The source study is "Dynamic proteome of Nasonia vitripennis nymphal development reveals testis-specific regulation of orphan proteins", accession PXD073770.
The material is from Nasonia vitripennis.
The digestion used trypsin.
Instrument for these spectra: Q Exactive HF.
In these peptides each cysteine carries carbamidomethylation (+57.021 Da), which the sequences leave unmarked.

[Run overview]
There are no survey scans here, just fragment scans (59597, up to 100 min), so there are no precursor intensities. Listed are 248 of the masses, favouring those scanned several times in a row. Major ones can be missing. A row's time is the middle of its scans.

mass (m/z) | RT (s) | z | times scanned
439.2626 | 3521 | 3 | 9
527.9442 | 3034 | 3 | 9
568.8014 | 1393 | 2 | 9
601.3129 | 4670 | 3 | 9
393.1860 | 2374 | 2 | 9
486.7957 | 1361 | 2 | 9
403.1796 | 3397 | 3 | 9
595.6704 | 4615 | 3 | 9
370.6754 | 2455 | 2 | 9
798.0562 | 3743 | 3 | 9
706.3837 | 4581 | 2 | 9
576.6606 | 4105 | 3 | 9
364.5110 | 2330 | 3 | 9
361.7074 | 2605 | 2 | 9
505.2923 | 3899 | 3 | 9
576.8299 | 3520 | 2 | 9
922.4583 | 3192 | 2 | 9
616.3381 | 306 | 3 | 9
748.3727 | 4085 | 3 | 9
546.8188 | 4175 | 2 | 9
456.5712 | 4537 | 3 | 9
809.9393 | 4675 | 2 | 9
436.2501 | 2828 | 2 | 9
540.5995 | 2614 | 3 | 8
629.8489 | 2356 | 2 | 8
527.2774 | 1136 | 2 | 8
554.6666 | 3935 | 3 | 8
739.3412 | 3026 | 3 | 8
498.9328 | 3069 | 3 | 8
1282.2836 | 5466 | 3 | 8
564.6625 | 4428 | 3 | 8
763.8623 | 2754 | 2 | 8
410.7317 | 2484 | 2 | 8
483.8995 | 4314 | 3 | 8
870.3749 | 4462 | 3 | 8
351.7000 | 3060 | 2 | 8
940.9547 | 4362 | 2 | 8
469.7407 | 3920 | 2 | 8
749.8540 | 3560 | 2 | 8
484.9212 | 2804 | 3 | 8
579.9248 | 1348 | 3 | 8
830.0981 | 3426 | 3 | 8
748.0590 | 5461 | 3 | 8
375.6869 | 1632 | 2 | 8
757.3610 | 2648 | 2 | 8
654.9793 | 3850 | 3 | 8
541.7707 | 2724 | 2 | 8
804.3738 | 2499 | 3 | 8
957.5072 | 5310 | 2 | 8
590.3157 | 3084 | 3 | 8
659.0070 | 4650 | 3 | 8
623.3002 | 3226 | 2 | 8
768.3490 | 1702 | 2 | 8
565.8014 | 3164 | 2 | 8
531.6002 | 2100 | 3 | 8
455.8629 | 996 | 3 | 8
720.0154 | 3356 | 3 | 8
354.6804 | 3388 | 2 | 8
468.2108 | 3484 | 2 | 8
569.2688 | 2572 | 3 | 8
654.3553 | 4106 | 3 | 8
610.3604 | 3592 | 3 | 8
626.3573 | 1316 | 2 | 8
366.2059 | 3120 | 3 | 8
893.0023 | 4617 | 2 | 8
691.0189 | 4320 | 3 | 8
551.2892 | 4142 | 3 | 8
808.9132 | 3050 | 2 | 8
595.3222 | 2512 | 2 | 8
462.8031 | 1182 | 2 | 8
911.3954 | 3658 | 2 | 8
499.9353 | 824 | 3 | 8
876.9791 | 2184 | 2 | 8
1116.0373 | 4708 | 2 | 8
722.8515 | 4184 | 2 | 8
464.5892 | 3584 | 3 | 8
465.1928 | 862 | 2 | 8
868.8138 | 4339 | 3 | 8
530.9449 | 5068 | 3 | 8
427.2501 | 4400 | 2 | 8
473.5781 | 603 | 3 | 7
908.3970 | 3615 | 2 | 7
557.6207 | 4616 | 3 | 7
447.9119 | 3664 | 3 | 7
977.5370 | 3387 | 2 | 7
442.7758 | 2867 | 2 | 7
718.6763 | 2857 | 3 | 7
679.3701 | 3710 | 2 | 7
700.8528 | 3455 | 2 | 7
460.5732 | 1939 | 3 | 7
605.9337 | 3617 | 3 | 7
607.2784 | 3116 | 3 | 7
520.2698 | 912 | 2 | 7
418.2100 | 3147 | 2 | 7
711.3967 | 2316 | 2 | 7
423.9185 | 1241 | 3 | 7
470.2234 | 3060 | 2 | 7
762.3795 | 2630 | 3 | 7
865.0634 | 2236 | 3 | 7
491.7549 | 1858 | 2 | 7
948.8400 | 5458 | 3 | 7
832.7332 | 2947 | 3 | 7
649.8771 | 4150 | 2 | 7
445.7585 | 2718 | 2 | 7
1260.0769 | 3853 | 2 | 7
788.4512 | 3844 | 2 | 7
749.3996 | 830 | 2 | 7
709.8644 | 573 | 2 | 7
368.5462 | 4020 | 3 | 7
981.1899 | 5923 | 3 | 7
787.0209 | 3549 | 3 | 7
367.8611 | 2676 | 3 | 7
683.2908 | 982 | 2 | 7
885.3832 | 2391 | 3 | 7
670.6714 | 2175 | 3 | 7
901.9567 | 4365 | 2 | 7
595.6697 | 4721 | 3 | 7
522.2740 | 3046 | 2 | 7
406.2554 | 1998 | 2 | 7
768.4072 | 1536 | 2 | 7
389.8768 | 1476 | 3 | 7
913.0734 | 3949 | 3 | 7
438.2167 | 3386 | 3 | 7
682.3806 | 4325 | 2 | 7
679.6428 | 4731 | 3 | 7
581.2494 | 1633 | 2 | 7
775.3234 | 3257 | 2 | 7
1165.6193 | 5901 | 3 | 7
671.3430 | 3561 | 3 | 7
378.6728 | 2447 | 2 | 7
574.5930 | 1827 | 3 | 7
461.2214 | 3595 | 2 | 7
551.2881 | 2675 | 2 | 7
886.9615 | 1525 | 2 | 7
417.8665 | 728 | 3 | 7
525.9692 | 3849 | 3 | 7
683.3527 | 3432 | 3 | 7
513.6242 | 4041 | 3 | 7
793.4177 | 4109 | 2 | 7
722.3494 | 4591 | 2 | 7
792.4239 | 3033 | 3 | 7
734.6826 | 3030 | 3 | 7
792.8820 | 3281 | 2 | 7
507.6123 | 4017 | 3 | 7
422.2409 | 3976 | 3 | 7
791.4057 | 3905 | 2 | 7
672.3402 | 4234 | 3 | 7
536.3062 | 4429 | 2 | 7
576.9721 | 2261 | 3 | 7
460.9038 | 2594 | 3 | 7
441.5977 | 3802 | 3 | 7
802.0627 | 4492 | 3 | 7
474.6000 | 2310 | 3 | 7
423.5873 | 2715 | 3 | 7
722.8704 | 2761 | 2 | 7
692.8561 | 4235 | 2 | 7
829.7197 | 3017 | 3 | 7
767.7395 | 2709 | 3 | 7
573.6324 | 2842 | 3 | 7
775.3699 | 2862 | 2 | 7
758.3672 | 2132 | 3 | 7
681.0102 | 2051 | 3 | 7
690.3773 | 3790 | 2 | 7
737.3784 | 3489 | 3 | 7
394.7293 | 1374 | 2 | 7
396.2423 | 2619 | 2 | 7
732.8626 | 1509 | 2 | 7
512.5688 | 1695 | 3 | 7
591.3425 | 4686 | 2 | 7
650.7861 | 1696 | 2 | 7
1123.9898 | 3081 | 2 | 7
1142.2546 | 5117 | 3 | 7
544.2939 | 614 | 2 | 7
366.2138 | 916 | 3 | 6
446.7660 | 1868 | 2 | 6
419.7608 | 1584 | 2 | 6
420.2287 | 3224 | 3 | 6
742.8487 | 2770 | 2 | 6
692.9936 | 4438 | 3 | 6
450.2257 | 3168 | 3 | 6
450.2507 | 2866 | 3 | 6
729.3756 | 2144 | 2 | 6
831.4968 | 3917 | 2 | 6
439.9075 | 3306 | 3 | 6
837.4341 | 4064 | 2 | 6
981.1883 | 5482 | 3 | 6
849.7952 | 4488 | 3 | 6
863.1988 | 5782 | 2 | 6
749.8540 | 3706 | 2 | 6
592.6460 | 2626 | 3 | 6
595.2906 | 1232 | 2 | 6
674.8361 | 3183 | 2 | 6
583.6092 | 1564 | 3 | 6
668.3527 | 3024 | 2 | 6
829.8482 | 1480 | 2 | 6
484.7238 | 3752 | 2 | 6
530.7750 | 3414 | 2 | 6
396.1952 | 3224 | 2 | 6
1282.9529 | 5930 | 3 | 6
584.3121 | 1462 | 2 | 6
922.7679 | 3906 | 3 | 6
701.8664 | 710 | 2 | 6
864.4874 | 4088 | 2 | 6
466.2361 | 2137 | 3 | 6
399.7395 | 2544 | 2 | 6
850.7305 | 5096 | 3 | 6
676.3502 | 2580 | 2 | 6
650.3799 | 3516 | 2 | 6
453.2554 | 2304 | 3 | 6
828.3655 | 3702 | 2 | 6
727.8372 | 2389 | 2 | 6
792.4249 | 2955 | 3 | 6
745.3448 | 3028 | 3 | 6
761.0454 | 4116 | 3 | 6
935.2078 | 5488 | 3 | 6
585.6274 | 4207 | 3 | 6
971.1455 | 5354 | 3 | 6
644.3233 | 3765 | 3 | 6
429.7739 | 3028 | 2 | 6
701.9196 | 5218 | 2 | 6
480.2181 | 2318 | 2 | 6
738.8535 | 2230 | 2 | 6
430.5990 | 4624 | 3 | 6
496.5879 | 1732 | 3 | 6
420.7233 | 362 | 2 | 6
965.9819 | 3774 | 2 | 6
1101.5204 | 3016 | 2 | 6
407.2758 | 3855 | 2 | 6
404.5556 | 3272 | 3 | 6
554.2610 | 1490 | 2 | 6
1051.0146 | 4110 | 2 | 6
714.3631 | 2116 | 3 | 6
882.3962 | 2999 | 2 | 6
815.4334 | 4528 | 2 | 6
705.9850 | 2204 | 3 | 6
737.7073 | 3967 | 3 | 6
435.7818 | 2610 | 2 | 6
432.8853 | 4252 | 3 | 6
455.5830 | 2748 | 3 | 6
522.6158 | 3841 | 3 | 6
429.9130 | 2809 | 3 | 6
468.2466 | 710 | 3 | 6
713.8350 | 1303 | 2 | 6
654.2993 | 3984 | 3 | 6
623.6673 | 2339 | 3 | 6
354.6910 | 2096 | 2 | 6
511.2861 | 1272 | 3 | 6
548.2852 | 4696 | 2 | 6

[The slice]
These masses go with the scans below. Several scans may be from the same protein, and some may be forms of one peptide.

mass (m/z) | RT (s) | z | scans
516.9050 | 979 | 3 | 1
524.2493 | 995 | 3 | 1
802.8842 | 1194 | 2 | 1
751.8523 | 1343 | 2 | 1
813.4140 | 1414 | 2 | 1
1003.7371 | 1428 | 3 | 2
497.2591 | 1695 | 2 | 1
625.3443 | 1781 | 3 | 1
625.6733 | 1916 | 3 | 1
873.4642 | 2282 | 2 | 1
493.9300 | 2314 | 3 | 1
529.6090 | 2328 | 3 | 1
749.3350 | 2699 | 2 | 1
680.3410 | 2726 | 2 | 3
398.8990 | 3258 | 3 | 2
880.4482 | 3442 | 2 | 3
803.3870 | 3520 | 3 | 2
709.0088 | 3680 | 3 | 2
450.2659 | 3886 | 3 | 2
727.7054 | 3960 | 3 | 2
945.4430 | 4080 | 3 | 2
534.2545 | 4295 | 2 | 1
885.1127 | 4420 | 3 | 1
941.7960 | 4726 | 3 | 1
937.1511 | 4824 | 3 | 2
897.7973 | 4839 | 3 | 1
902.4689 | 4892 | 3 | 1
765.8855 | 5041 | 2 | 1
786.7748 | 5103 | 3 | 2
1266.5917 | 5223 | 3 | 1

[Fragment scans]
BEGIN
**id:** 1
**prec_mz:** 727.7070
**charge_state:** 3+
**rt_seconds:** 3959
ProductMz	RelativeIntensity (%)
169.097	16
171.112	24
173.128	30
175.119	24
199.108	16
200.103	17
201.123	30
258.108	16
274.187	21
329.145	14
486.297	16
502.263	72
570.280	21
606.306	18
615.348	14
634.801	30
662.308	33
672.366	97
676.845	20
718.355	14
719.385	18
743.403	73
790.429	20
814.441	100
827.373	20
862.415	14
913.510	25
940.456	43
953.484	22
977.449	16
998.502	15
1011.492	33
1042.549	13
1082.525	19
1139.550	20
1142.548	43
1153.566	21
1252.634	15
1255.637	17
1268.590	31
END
Top hit: AAETVHSMIAQEVAAGIPTER
Confidence in the match: 0.99
Fragment matches:
- y1, 175.12
- y4, 502.26
- y5, 615.35
- y6, 672.37
- y7, 743.40
- y8, 814.44
- y9, 913.51
- y10, 1042.55
- b8, 827.37
- b9, 940.46
- b10, 1011.49
- b11, 1139.55
- b11 2+, 570.28
- b12, 1268.59
- b12 2+, 634.80
- internal VA, 171.11
- internal TV-CO, 173.13
- internal PT, 199.11
- internal AQ, 200.10
- internal TV, 201.12
- internal QE, 258.11
- internal AQE, 329.15

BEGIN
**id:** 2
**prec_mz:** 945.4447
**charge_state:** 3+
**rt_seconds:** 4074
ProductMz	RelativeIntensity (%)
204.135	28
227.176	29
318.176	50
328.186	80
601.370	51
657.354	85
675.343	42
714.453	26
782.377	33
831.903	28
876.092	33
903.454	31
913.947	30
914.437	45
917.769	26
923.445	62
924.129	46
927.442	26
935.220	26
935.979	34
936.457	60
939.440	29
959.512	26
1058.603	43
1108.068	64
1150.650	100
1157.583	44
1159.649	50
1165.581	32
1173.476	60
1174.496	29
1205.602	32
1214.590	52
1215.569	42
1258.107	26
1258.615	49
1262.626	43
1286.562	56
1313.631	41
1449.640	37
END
Top hit: none found

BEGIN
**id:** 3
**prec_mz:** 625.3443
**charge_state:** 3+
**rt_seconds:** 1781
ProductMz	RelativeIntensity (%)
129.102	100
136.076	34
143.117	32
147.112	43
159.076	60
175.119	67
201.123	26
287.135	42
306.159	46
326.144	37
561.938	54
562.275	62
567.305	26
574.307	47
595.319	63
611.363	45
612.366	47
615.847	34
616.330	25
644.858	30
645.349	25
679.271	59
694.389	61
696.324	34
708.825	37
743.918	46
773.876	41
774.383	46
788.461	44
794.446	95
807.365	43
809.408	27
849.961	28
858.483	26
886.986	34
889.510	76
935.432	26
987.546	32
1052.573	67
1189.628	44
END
Top hit: TGQTVVVHYTGTLANGKK
Confidence in the match: 0.99
Fragment matches:
- y1, 147.11
- y8, 788.46
- y9, 889.51
- y10, 1052.57
- y11, 1189.63
- y11 2+, 595.32
- y12 2+, 644.86
- y13 2+, 694.39
- y14 2+, 743.92
- y15 2+, 794.45
- y16 2+, 858.48
- y17 2+, 886.99
- b2, 159.08
- b3, 287.14
- y1-H2O, 129.10
- y16-NH3 2+, 849.96
- internal TV, 201.12
- imm. Y, 136.08

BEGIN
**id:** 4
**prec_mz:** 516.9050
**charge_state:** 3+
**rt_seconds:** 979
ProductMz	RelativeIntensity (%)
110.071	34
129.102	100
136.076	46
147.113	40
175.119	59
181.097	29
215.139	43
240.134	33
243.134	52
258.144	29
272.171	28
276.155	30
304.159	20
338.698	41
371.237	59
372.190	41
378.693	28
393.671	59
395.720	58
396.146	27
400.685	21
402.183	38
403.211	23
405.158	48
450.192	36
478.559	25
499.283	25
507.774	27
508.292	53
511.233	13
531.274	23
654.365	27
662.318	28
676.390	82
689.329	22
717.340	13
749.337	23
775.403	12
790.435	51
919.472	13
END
Top hit: DGGNKRGDSMQMPR
Confidence in the match: 0.99
Fragment matches:
- y1, 175.12
- y2, 272.17
- y3, 403.21
- y4, 531.27
- y6, 749.34
- y13 2+, 717.34
- y13 3+, 478.56
- b8 2+, 400.69
- p-NH3 3+, 511.23

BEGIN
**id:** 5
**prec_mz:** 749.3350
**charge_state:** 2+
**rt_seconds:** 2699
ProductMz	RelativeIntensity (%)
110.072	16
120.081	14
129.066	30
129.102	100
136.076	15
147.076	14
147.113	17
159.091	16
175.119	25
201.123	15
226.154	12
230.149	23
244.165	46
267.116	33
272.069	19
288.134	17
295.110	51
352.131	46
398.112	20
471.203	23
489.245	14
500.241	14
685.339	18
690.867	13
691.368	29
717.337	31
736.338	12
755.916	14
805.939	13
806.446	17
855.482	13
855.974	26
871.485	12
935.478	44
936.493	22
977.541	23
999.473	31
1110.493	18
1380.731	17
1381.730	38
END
Top hit: GAWTSCVSQNMTR
Confidence in the match: 0.90
Fragment matches:
- y1, 175.12
- y6, 736.34
- b2, 129.07
- imm. W, 159.09

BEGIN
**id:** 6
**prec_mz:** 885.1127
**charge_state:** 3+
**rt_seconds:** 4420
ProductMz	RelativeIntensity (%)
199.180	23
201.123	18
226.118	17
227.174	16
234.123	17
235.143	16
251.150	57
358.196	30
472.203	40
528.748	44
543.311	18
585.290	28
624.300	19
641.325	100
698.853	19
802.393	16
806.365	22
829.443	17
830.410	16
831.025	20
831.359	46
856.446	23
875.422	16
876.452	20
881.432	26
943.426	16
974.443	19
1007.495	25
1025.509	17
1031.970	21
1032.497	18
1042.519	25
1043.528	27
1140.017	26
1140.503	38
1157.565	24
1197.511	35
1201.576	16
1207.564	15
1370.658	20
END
Top hit: LHGYGYDHLILNVDWSKPPVQSN via the M+1 peak
Confidence in the match: 0.90
Fragment matches:
- y6, 641.33
- y8, 856.45
- y9, 1042.52
- y10, 1157.57
- y12, 1370.66
- y21 2+, 1201.58
- b2, 251.15
- b8 2+, 472.20
- b9 2+, 528.75
- b10 2+, 585.29
- b12 2+, 698.85
- y6-NH3, 624.30
- y9-NH3, 1025.51
- internal LI-CO, 199.18
- internal LI, 227.17
- y9 13C, 1043.53

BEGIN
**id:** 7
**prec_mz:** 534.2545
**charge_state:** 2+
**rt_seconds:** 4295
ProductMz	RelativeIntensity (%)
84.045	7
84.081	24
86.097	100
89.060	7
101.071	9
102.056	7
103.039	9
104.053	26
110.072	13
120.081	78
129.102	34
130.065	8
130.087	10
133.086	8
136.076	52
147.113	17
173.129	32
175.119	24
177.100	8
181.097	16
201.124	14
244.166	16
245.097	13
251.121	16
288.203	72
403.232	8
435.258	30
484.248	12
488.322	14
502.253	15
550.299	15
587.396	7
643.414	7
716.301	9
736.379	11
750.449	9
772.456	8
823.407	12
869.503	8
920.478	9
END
Top hit: M(ox)PSWFDLR
Confidence in the match: 0.99
Fragment matches:
- y1, 175.12
- y2, 288.20
- y3, 403.23
- y4, 550.30
- y5, 736.38
- y6, 823.41
- b2, 245.10
- b2-CH4SO, 181.10
- b6-CH4SO, 716.30
- p-CH4SO 2+, 502.25
- imm. L/I, 86.10
- imm. M, 104.05
- imm. F, 120.08

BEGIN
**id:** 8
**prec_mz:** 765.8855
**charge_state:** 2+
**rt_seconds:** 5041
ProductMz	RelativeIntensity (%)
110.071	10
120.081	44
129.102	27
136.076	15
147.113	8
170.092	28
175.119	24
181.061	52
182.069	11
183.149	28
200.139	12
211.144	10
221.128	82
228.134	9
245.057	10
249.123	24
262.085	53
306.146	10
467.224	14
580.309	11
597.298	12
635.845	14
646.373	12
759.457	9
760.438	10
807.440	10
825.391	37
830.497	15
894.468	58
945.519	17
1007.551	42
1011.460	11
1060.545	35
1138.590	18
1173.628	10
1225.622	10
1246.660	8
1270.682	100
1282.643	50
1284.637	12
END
Top hit: TFGSMISNLLYER
Confidence in the match: 0.99
Fragment matches:
- y1, 175.12
- y3, 467.22
- y4, 580.31
- y6, 807.44
- y7, 894.47
- y8, 1007.55
- y9, 1138.59
- y10, 1225.62
- y11, 1282.64
- b2, 249.12
- b3, 306.15
- a2, 221.13
- internal NL-CO, 200.14
- internal NL, 228.13
- imm. F, 120.08
- imm. Y, 136.08

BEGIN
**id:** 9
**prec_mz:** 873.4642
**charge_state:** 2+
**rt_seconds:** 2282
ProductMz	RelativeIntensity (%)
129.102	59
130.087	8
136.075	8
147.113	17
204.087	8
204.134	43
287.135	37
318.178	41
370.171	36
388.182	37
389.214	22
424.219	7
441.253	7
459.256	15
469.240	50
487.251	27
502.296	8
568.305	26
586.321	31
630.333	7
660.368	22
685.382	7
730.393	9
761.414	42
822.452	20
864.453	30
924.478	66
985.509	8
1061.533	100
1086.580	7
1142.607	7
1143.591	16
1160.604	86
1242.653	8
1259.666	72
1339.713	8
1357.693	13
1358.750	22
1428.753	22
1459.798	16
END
Against scan 3, the neutral mass is about 128.10 Da lighter. Recurring here: that scan's b3 and y1. Shifted by that mass, divided by the ion's charge: scan 3's y8 to 660.37 (y7 here), y9 to 761.41 (y8 here), y10 to 924.48 (y9 here), y11 to 1061.53 (y10 here), y13 2+ to 630.33 (y12 2+ here).
Top hit: TGQTVVVHYTGTLANGK
Confidence in the match: 0.99
Fragment matches:
- y1, 147.11
- y2, 204.13
- y3, 318.18
- y4, 389.21
- y5, 502.30
- y7, 660.37
- y8, 761.41
- y9, 924.48
- y10, 1061.53
- y11, 1160.60
- y12, 1259.67
- y12 2+, 630.33
- y13, 1358.75
- y14, 1459.80
- y14 2+, 730.39
- b3, 287.14
- b4, 388.18
- b5, 487.25
- b6, 586.32
- b7, 685.38
- b8, 822.45
- b9, 985.51
- b11, 1143.59
- b13, 1357.69
- b14, 1428.75
- y1-H2O, 129.10
- y1-NH3, 130.09
- y11-H2O, 1142.61
- y12-NH3, 1242.65
- b4-H2O, 370.17
- b5-H2O, 469.24
- b6-H2O, 568.31
- b13-H2O, 1339.71
- a5, 459.26
- p-H2O 2+, 864.45
- imm. Y, 136.08

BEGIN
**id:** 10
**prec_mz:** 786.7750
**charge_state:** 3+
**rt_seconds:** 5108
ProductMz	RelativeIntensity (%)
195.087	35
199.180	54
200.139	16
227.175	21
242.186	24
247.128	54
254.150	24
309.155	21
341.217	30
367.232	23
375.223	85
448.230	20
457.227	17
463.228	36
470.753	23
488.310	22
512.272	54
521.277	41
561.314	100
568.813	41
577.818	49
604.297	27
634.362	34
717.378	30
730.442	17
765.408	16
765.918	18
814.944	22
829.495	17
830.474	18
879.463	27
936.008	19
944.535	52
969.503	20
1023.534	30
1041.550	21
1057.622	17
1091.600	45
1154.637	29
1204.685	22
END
Top hit: GHPGVIPPNATLIFDVELLKVE
Confidence in the match: 0.99
Fragment matches:
- y2, 247.13
- y3, 375.22
- y4, 488.31
- y6, 730.44
- y7, 829.50
- y8, 944.54
- y9, 1091.60
- y10, 1204.69
- b2, 195.09
- b5, 448.23
- b6, 561.31
- b10 2+, 470.75
- b11, 1041.55
- b11 2+, 521.28
- b12, 1154.64
- b12 2+, 577.82
- b13 2+, 634.36
- b15 2+, 765.41
- b16 2+, 814.94
- b17 2+, 879.46
- b18 2+, 936.01
- b11-H2O, 1023.53
- b11-H2O 2+, 512.27
- b12-H2O 2+, 568.81
- internal LI-CO, 199.18
- internal LI, 227.18
- internal LK, 242.19
- internal PGV, 254.15
- internal PPN, 309.16
- internal PGVI, 367.23
- internal DVEL, 457.23

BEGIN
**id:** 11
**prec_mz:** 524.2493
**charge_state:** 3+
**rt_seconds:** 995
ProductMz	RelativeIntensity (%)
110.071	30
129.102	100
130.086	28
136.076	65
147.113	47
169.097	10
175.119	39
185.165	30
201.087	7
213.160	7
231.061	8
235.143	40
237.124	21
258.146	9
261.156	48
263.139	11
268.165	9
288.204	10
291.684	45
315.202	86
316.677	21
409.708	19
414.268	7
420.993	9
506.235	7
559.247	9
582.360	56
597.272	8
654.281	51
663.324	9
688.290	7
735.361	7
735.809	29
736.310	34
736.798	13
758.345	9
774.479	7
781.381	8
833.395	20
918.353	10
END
Top hit: GGKSDNEDDAPAVPAK
Confidence in the match: 0.90
Fragment matches:
- y1, 147.11
- y3, 315.20
- y4, 414.27
- y6, 582.36
- y6 2+, 291.68
- b6, 559.25
- b7, 688.29
- y1-H2O, 129.10
- y1-NH3, 130.09
- internal PAV, 268.17

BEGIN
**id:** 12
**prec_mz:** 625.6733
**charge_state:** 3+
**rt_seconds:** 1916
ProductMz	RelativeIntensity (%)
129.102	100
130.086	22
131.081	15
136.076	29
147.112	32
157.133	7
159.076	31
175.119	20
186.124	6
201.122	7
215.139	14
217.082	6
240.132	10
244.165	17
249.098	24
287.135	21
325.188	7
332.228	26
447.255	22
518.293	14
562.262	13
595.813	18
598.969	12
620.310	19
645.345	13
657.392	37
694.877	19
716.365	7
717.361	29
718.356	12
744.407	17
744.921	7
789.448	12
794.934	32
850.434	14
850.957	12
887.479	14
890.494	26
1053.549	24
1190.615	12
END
Relative to scan 3, the neutral mass is about 0.99 Da heavier. Shared peaks include scan 3's b2, b3 and y1. Moved by the same mass, divided by the ion's charge: that scan's y8 to 789.45, y9 to 890.49, y10 to 1053.55, y11 to 1190.62, y11 2+ to 595.81.
Top hit: TGQTVVVHYTGTLAN(deam)GKK
Confidence in the match: 0.99
Fragment matches:
- y1, 147.11
- y3, 332.23
- y4, 447.26
- y5, 518.29
- y8, 789.45
- y9, 890.49
- y10, 1053.55
- y11, 1190.62
- y11 2+, 595.81
- y12 2+, 645.35
- y13 2+, 694.88
- y14 2+, 744.41
- y15 2+, 794.93
- y17 2+, 887.48
- b2, 159.08
- b3, 287.14
- y1-H2O, 129.10
- y1-NH3, 130.09
- a2, 131.08
- internal GK, 186.12
- internal TV, 201.12
- internal TL, 215.14
- imm. Y, 136.08

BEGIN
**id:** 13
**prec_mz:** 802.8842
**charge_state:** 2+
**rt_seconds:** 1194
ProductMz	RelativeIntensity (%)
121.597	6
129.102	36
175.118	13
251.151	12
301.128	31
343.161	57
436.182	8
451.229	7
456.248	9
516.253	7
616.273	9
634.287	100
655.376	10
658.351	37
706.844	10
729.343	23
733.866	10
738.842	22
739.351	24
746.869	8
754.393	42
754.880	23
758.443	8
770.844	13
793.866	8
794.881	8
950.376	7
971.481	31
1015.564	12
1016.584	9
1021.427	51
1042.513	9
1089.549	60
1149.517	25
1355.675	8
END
Top hit: IDNLKANSDPTCEK
Confidence in the match: 0.90
Fragment matches:
- y3, 436.18
- y5, 634.29
- y8, 950.38
- y9, 1021.43
- y10, 1149.52
- b3, 343.16
- b4, 456.25
- b6, 655.38
- b9, 971.48
- y1-H2O, 129.10
- y5-H2O, 616.27
- p-H2O 2+, 793.87

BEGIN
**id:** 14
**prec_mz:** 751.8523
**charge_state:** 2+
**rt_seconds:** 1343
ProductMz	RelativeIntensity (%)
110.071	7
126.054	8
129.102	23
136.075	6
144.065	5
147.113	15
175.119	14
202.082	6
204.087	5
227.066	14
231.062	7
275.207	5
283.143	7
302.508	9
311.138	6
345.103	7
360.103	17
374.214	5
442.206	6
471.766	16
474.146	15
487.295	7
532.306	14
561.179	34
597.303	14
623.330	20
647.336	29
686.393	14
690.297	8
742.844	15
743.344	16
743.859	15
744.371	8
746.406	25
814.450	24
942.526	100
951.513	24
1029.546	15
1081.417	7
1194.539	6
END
Top hit: (ac)-SDDNSPVVDEQKK
Confidence in the match: 0.99
Fragment matches:
- y1, 147.11
- y2, 275.21
- y4, 532.31
- y5, 647.34
- y6, 746.41
- y8, 942.53
- y8 2+, 471.77
- y9, 1029.55
- b3, 360.10
- b4, 474.15
- b5, 561.18
- y1-H2O, 129.10
- b2-H2O, 227.07
- p-H2O 2+, 742.84
- p-NH3 2+, 743.34
- internal NS, 202.08
- internal DD, 231.06
- internal DDN, 345.10
Apparently also in the isolation window: FYNQHQQALQAR, 2+, precursor 752.38. Ions: y1 175.12, b2 311.14, y3 374.21, y4 487.30, y6 686.39, b5 690.30, y7 814.45, y8 951.51

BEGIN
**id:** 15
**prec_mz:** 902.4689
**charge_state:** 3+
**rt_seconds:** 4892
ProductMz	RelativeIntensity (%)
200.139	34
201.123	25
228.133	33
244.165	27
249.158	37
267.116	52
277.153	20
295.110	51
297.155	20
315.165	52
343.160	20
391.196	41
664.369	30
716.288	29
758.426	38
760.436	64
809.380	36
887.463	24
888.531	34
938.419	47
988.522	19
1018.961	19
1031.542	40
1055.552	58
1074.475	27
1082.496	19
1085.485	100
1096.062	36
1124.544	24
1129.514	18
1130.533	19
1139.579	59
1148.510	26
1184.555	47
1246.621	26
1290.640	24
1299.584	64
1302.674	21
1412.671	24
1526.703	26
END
Top hit: ISNLSESTTDADLEELVKPFGAIQK
Confidence in the match: 0.90
Fragment matches:
- y7, 760.44
- y8, 888.53
- y19 2+, 1031.54
- y20 2+, 1096.06
- y21 2+, 1139.58
- b2, 201.12
- b3, 315.17
- b3-H2O, 297.16
Apparently also in the isolation window: LYNLDVFEYEVNER, 2+, precursor 901.93. Ions: b2 277.15, b3 391.20, y6 809.38, y7 938.42, y8 1085.49, y9 1184.56, y10 1299.58, y11 1412.67

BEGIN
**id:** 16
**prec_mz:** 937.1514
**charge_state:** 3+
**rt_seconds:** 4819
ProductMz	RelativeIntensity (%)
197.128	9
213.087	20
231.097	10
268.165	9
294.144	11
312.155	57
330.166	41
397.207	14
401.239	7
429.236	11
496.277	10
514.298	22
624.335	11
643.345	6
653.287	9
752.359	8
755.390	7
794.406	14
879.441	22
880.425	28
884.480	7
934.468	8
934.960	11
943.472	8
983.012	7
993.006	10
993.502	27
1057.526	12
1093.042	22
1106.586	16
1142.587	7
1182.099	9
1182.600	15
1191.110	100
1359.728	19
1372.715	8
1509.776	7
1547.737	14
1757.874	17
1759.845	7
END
Top hit: no reliable match

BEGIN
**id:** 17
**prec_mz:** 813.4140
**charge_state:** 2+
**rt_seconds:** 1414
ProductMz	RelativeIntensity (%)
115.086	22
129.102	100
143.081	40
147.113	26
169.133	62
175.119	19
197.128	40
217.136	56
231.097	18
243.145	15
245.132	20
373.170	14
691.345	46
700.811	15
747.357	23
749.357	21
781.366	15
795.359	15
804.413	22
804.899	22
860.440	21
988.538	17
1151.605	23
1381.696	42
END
Top hit: IMTEYKLNEDNKK
Confidence in the match: 0.99
Fragment matches:
- y1, 147.11
- y6, 747.36
- y7, 860.44
- y8, 988.54
- y9, 1151.61
- y11, 1381.70
- y11 2+, 691.35
- b2, 245.13
- y1-H2O, 129.10
- b6-NH3, 749.36
- a2, 217.14
- p-H2O 2+, 804.41
- p-NH3 2+, 804.90
- internal TE, 231.10
- internal NK, 243.15

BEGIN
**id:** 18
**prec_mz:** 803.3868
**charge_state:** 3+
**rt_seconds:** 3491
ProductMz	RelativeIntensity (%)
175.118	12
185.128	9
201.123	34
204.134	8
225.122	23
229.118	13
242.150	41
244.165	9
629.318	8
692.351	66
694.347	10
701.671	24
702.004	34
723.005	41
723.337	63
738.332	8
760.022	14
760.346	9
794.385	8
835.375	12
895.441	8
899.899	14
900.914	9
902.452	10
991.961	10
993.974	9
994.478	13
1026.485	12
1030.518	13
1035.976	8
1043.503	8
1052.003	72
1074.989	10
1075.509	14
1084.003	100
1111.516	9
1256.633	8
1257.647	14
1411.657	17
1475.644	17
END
Top hit: unidentified

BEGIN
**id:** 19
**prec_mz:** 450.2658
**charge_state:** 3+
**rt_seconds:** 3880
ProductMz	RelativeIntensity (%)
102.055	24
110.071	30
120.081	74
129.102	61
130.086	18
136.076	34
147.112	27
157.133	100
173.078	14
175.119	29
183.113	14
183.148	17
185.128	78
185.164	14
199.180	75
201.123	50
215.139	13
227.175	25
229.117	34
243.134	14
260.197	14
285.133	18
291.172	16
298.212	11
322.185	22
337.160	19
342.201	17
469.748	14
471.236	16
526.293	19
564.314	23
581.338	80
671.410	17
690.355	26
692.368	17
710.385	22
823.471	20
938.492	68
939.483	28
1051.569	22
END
Top hit: LAILDIEPHSLK
Confidence in the match: 0.99
Fragment matches:
- y1, 147.11
- y2, 260.20
- y5, 581.34
- y5 2+, 291.17
- y6, 710.39
- y7, 823.47
- y8, 938.49
- y8 2+, 469.75
- y9, 1051.57
- y9 2+, 526.29
- b2, 185.13
- b3, 298.21
- y1-H2O, 129.10
- y1-NH3, 130.09
- y5-NH3, 564.31
- y6-H2O, 692.37
- a2, 157.13
- internal SL-H2O, 183.11
- internal IL-CO, 199.18
- internal SL, 201.12
- internal IE-CO, 215.14
- internal IL, 227.18
- internal LD, 229.12
- internal IE, 243.13
- internal ILD, 342.20
- imm. E, 102.06
- imm. H, 110.07

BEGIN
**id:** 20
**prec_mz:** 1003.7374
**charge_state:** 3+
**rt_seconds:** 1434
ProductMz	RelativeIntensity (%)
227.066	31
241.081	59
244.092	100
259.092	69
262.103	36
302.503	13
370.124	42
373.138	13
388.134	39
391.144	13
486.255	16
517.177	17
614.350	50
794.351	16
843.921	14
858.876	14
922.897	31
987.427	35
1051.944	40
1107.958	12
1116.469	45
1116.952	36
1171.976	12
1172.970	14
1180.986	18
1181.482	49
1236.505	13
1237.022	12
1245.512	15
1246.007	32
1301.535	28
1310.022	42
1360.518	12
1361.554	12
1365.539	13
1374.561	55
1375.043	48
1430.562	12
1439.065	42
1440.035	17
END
Top hit: KVEEKPESTGEEEDEQEEEEEEEEN
Confidence in the match: 0.99
Fragment matches:
- y2, 262.10
- y3, 391.14
- b4, 486.26
- b5, 614.35
- b14 2+, 794.35
- b15 2+, 858.88
- b16 2+, 922.90
- b17 2+, 987.43
- b18 2+, 1051.94
- b19 2+, 1116.47
- b20 2+, 1180.99
- b21 2+, 1245.51
- b22 2+, 1310.02
- b23 2+, 1374.56
- b24 2+, 1439.07
- y2-H2O, 244.09
- y3-H2O, 373.14
- b19-NH3 2+, 1107.96
- b20-H2O 2+, 1171.98
- b21-H2O 2+, 1236.51
- b22-NH3 2+, 1301.54
- b23-H2O 2+, 1365.54
- b24-NH3 2+, 1430.56
- internal EE-H2O, 241.08
- internal EE, 259.09
- internal EEE-H2O, 370.12
- internal EEE, 388.13
- internal EEEE, 517.18
- b20 2+ 13C, 1181.48
- b21 2+ 13C, 1246.01

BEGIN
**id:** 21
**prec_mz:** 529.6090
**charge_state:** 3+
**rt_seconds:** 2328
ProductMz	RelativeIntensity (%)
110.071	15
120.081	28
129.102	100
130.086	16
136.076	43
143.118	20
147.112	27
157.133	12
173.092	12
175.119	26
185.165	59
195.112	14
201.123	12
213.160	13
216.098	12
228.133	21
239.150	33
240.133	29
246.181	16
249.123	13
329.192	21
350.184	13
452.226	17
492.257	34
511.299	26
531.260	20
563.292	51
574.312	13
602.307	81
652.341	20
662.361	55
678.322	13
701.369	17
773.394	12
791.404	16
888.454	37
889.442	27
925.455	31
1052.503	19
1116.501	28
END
Top hit: ARLTCPPEVAYGPR
Confidence in the match: 0.99
Fragment matches:
- y1, 175.12
- y3, 329.19
- y4, 492.26
- y5, 563.29
- y6, 662.36
- y7, 791.40
- y8, 888.45
- b5, 602.31
- b6 2+, 350.18
- b8, 925.46
- y7-H2O, 773.39
- a5, 574.31
- imm. Y, 136.08

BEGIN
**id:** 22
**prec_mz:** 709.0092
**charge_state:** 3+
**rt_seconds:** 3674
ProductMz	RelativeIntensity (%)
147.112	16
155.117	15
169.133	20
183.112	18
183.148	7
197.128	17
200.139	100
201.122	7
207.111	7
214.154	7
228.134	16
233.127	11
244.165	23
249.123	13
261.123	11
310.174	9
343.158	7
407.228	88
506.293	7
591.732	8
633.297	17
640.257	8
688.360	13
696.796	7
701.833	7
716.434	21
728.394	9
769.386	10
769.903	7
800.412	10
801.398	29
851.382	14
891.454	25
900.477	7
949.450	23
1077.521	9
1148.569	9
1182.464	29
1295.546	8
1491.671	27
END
Top hit: NIPVLQCHGDCDPIVPYK
Confidence in the match: 0.90
Fragment matches:
- y1, 147.11
- y2, 310.17
- y3, 407.23
- y4, 506.29
- y6, 716.43
- y14 2+, 851.38
- y16 2+, 949.45
- y16 3+, 633.30
- b2, 228.13
- b12-NH3 2+, 696.80
- a2, 200.14
- internal PV-CO, 169.13
- internal PV, 197.13
- internal PY-CO, 233.13
- internal PY, 261.12

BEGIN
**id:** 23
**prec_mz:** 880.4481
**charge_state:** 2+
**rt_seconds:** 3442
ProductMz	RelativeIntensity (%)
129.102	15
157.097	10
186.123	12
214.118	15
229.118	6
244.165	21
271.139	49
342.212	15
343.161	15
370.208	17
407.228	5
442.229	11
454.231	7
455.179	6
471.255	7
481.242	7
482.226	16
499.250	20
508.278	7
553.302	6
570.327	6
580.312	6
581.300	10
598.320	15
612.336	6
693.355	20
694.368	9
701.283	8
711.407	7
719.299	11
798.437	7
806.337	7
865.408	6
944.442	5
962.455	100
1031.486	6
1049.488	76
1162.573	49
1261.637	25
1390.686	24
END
Top hit: GVNVEVLSPGDGQTYPK
Confidence in the match: 0.99
Fragment matches:
- y2, 244.17
- y3, 407.23
- y4, 508.28
- y6, 693.36
- y8, 865.41
- y9, 962.46
- y10, 1049.49
- y11, 1162.57
- y12, 1261.64
- y13, 1390.69
- b2, 157.10
- b3, 271.14
- b4, 370.21
- b5, 499.25
- b6, 598.32
- b7, 711.41
- b8, 798.44
- y9-H2O, 944.44
- y10-H2O, 1031.49
- b5-H2O, 481.24
- b5-NH3, 482.23
- b6-H2O, 580.31
- a2, 129.10
- a4, 342.21
- a5, 471.26
- a6, 570.33
- internal VN-CO, 186.12
- internal VN, 214.12
- internal VE, 229.12
- internal NVE, 343.16
- internal VNVE, 442.23

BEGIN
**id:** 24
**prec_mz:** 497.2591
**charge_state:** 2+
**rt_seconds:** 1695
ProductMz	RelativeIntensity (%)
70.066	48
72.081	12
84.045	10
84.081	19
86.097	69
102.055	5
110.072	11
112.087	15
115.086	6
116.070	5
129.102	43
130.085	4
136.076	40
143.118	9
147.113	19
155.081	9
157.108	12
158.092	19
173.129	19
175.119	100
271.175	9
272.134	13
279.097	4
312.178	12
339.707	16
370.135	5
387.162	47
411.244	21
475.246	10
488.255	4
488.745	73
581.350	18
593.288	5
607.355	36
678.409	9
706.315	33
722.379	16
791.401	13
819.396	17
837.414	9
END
Top hit: RDDFTAIR
Confidence in the match: 0.99
Fragment matches:
- y1, 175.12
- y5, 607.36
- y6, 722.38
- y7, 837.41
- b2, 272.13
- b3, 387.16
- b6, 706.32
- b7, 819.40
- y1-H2O, 157.11
- y1-NH3, 158.09
- y2-NH3, 271.18
- b3-NH3, 370.14
- a7, 791.40
- p-H2O 2+, 488.26
- p-NH3 2+, 488.75
- imm. L/I, 86.10
- imm. R-NH3, 112.09

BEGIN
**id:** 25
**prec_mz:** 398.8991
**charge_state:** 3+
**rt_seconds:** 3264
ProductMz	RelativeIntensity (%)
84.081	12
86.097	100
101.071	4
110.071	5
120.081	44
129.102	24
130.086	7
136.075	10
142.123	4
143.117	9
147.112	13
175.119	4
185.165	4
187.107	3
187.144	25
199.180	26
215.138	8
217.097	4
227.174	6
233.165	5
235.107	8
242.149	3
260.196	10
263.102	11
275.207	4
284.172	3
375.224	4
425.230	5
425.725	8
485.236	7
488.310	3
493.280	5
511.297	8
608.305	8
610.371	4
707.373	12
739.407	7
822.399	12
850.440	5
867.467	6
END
Top hit: ITIQEVLNHK
Confidence in the match: 0.99
Fragment matches:
- y1, 147.11
- y2, 284.17
- y4, 511.30
- y5, 610.37
- y6, 739.41
- y7, 867.47
- b2, 215.14
- y1-H2O, 129.10
- y1-NH3, 130.09
- y7-NH3, 850.44
- y7-H2O 2+, 425.23
- y7-NH3 2+, 425.73
- a2, 187.14
- internal IQ, 242.15
- imm. K-NH3, 84.08
- imm. L/I, 86.10
- imm. Q, 101.07
- imm. H, 110.07
Apparently also in the isolation window: LIFDVDSMKK, 3+, precursor 399.22. Ions: b2 227.17, y2 275.21, y4 493.28, y5 608.31, y6 707.37, y7 822.40

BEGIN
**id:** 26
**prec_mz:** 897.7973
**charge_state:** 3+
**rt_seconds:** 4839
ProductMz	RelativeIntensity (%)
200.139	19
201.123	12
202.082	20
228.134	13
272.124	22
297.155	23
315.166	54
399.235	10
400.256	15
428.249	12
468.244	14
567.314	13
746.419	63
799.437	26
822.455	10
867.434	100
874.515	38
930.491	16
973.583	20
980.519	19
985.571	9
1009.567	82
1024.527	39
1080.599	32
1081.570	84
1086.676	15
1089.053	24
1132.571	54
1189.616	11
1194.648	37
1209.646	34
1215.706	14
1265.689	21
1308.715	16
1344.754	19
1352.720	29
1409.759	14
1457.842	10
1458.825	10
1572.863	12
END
Top hit: ISNLSESTTDADLEELVKPFGAVQK
Confidence in the match: 0.99
Fragment matches:
- y7, 746.42
- y8, 874.52
- y9, 973.58
- y10, 1086.68
- y11, 1215.71
- y12, 1344.75
- y13, 1457.84
- y14, 1572.86
- y15 2+, 822.46
- y17 2+, 930.49
- y19 2+, 1024.53
- y20 2+, 1089.05
- y21 2+, 1132.57
- b2, 201.12
- b3, 315.17
- b4, 428.25
- b3-H2O, 297.16
- a4, 400.26
- internal NL-CO, 200.14
- internal SN, 202.08
- internal NL, 228.13

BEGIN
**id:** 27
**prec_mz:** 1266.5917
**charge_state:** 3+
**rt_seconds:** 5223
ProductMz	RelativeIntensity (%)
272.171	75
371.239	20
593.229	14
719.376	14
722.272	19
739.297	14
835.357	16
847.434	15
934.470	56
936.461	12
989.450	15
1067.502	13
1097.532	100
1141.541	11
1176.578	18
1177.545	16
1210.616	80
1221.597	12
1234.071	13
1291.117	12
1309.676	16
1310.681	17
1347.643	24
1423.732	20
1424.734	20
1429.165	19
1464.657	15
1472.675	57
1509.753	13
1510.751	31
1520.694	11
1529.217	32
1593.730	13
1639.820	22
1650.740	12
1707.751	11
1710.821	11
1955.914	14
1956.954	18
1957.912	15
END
Top hit: none found

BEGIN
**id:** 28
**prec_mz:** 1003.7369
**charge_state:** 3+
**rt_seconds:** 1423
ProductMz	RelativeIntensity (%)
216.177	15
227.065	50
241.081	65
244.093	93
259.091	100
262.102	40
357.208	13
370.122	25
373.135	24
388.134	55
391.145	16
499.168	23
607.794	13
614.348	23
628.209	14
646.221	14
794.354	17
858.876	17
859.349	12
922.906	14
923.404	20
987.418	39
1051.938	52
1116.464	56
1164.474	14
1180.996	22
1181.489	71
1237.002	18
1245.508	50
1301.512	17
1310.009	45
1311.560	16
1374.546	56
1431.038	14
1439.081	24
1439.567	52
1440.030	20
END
Same precursor as scan 20 and at about the same time. Recurring here: scan 20's b19 2+, b20 2+, b21 2+, b22 2+, b23 2+, b24 2+, y2 and y3.
Top hit: KVEEKPESTGEEEDEQEEEEEEEEN
Confidence in the match: 0.99
Fragment matches:
- y2, 262.10
- y3, 391.15
- b3, 357.21
- b5, 614.35
- b11 2+, 607.79
- b14 2+, 794.35
- b15 2+, 858.88
- b16 2+, 922.91
- b17 2+, 987.42
- b18 2+, 1051.94
- b19 2+, 1116.46
- b20 2+, 1181.00
- b21 2+, 1245.51
- b22 2+, 1310.01
- b23 2+, 1374.55
- b24 2+, 1439.08
- y2-H2O, 244.09
- y3-H2O, 373.14
- b21-NH3 2+, 1237.00
- b22-NH3 2+, 1301.51
- internal EE-H2O, 241.08
- internal EE, 259.09
- internal EEE-H2O, 370.12
- internal EEE, 388.13
- b16 2+ 13C, 923.40

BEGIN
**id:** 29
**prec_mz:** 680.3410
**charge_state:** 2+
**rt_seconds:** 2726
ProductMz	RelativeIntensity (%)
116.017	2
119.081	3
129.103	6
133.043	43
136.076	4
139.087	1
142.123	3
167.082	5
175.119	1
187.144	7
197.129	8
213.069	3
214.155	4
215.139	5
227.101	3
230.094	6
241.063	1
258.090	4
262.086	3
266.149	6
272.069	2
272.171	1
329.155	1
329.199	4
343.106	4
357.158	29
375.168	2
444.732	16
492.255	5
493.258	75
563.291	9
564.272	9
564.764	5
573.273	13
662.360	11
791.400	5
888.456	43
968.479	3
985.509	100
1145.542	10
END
Against scan 21, the neutral mass is about 227.14 Da lighter. Shared peaks include that scan's y1, y4, y5, y6, y7 and y8. Moved by the same mass: that scan's b5 to 375.17 (b3 here).
Top hit: LTCPPEVAYGPR
Confidence in the match: 0.99
Fragment matches:
- y1, 175.12
- y2, 272.17
- y4, 492.26
- y5, 563.29
- y6, 662.36
- y7, 791.40
- y8, 888.46
- y8 2+, 444.73
- y9, 985.51
- y9 2+, 493.26
- y10, 1145.54
- y10 2+, 573.27
- b2, 215.14
- b3, 375.17
- y9-NH3, 968.48
- y10-H2O 2+, 564.27
- y10-NH3 2+, 564.76
- b2-H2O, 197.13
- b3-H2O, 357.16
- a2, 187.14
- internal PE, 227.10
- internal CP-CO, 230.09
- internal CP, 258.09
- internal TC, 262.09
- imm. C(cam), 133.04
- imm. Y, 136.08

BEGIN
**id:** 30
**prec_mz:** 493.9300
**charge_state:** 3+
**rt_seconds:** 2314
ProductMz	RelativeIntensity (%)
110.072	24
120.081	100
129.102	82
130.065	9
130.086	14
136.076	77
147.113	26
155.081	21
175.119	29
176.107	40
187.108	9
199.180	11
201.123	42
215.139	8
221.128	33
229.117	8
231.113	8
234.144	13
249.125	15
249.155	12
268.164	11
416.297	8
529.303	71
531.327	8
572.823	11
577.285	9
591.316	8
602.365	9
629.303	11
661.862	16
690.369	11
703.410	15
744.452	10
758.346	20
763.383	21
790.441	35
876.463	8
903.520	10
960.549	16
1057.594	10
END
Top hit: FTSSPGLSTADLKR
Confidence in the match: 0.99
Fragment matches:
- y1, 175.12
- y3, 416.30
- y4, 531.33
- y5, 602.37
- y6, 703.41
- y7, 790.44
- y8, 903.52
- y9, 960.55
- y10, 1057.59
- y10 2+, 529.30
- y11 2+, 572.82
- b2, 249.13
- b2-H2O, 231.11
- a2, 221.13
- internal PG, 155.08
- internal LS, 201.12
- internal DL, 229.12
- internal PGL, 268.16
- imm. F, 120.08

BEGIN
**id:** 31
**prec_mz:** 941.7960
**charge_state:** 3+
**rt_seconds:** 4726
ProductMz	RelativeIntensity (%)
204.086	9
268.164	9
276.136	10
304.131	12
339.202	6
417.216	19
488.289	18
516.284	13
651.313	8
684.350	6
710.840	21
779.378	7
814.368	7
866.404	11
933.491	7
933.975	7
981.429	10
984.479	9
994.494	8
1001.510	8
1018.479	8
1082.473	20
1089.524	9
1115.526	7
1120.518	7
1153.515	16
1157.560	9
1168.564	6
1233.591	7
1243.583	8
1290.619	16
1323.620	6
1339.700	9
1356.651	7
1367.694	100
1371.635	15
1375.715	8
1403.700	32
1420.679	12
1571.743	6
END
Top hit: IYEM(ox)GPHLYLGLPGLATDSQTVM(ox)ER
Confidence in the match: 0.99
Fragment matches:
- y5, 651.31
- y6, 779.38
- y7, 866.40
- y8, 981.43
- y9, 1082.47
- y10, 1153.52
- y12, 1323.62
- y13, 1420.68
- y13 2+, 710.84
- y17 2+, 933.98
- b9, 1120.52
- b10, 1233.59
- b11, 1290.62
- b12, 1403.70
- y9-CH4SO, 1018.48
- y10-CH4SO, 1089.52
- b12-CH4SO, 1339.70
- a12, 1375.72
- internal GLP, 268.16
- internal PGLA, 339.20
Apparently also in the isolation window: LVM(ox)GVPLYGQSFSLAER, 2+, precursor 941.99. Ions: b4 417.22, b5 516.28, y9 994.49, y10 1157.56, y12 1367.69

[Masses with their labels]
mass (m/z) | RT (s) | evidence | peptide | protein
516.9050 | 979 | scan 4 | DGGNKRGDSMQMPR | Eukaryotic translation initiation factor 3 subunit G (A0A7M7G851)
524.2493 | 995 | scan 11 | GGKSDNEDDAPAVPAK | High mobility group protein I (A0A7M7PZQ4)
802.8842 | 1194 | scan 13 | IDNLKANSDPTCEK | Pleiotrophin/Midkine C-terminal domain-containing protein (A0A7M7HCL0)
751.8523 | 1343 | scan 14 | (ac)-SDDNSPVVDEQKK | High mobility group protein I (A0A7M7PZQ4)
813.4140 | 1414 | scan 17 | IMTEYKLNEDNKK | Eukaryotic translation initiation factor 3 subunit G (A0A7M7G851)
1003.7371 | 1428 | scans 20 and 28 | KVEEKPESTGEEEDEQEEEEEEEEN | High mobility group protein I (A0A7M7PZQ4)
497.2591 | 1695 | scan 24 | RDDFTAIR | Eukaryotic translation initiation factor 3 subunit G (A0A7M7G851)
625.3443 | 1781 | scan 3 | TGQTVVVHYTGTLANGKK | peptidylprolyl isomerase (A0A7M7HDK8)
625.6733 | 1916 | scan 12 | TGQTVVVHYTGTLAN(deam)GKK | peptidylprolyl isomerase (A0A7M7HDK8)
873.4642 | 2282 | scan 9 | TGQTVVVHYTGTLANGK | peptidylprolyl isomerase (A0A7M7HDK8)
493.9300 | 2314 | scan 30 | FTSSPGLSTADLKR | Peripheral plasma membrane protein CASK (A0A7M7QKK2)
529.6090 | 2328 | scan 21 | ARLTCPPEVAYGPR | peptidylprolyl isomerase (A0A7M7HDK8)
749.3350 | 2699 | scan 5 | GAWTSCVSQNMTR | Pleiotrophin/Midkine C-terminal domain-containing protein (A0A7M7HCL0)
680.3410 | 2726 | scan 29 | LTCPPEVAYGPR | peptidylprolyl isomerase (A0A7M7HDK8)
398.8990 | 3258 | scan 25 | ITIQEVLNHK | Peripheral plasma membrane protein CASK (A0A7M7QKK2)
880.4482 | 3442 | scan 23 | GVNVEVLSPGDGQTYPK | peptidylprolyl isomerase (A0A7M7HDK8)
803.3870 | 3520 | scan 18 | no label | -
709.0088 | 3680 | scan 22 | NIPVLQCHGDCDPIVPYK | palmitoyl-protein hydrolase (A0A7M7G4V1)
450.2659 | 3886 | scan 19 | LAILDIEPHSLK | Peripheral plasma membrane protein CASK (A0A7M7QKK2)
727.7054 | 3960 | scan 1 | AAETVHSMIAQEVAAGIPTER | palmitoyl-protein hydrolase (A0A7M7G4V1)
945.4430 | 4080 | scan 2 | no label | -
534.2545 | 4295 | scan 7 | M(ox)PSWFDLR | palmitoyl-protein hydrolase (A0A7M7G4V1)
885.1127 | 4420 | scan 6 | LHGYGYDHLILNVDWSKPPVQSN via the M+1 peak | Eukaryotic translation initiation factor 3 subunit G (A0A7M7G851)
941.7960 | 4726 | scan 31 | IYEM(ox)GPHLYLGLPGLATDSQTVM(ox)ER | Proteasome subunit beta (A0A7M7G0S6)
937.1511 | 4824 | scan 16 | no label | -
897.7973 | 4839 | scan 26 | ISNLSESTTDADLEELVKPFGAVQK | Eukaryotic translation initiation factor 3 subunit G (A0A7M7G851)
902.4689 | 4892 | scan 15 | ISNLSESTTDADLEELVKPFGAIQK | a variant or close relative of Eukaryotic translation initiation factor 3 subunit G (A0A7M7G851)
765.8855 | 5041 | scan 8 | TFGSMISNLLYER | Proteasome subunit beta (A0A7M7G0S6)
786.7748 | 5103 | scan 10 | GHPGVIPPNATLIFDVELLKVE | peptidylprolyl isomerase (A0A7M7HDK8)
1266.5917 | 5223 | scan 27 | no label | -

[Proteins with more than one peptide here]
- Scans 1, 7 and 22: 3 peptides of palmitoyl-protein hydrolase (A0A7M7G4V1). These scans cover residues 75-82, 98-118 and 167-184 of its 230 residues.
- Scans 3, 9, 10, 12, 21, 23 and 29: 6 peptides of peptidylprolyl isomerase (100119136, A0A7M7HDK8). These scans cover residues 2-36 and 73-108 of its 108 residues.
- Scans 4, 6, 15, 17, 24 and 26: 6 peptides of Eukaryotic translation initiation factor 3 subunit G (100114043, A0A7M7G851) or of its close relatives.
- Scans 5 and 13: 2 peptides of Pleiotrophin/Midkine C-terminal domain-containing protein (100121341, A0A7M7HCL0). These scans cover residues 113-139 of its 169 residues.
- Scans 8 and 31: 2 peptides of Proteasome subunit beta (100116439, A0A7M7G0S6). These scans cover residues 42-66 and 86-98 of its 205 residues.
- Scans 11, 14, 20 and 28: 3 peptides of High mobility group protein I (A0A7M7PZQ4). These scans cover residues 2-14, 45-60 and 89-113 of its 113 residues.
- Scans 19, 25 and 30: 3 peptides of Peripheral plasma membrane protein CASK (A0A7M7QKK2). These scans cover residues 48-61, 318-327 and 885-896 of its 979 residues.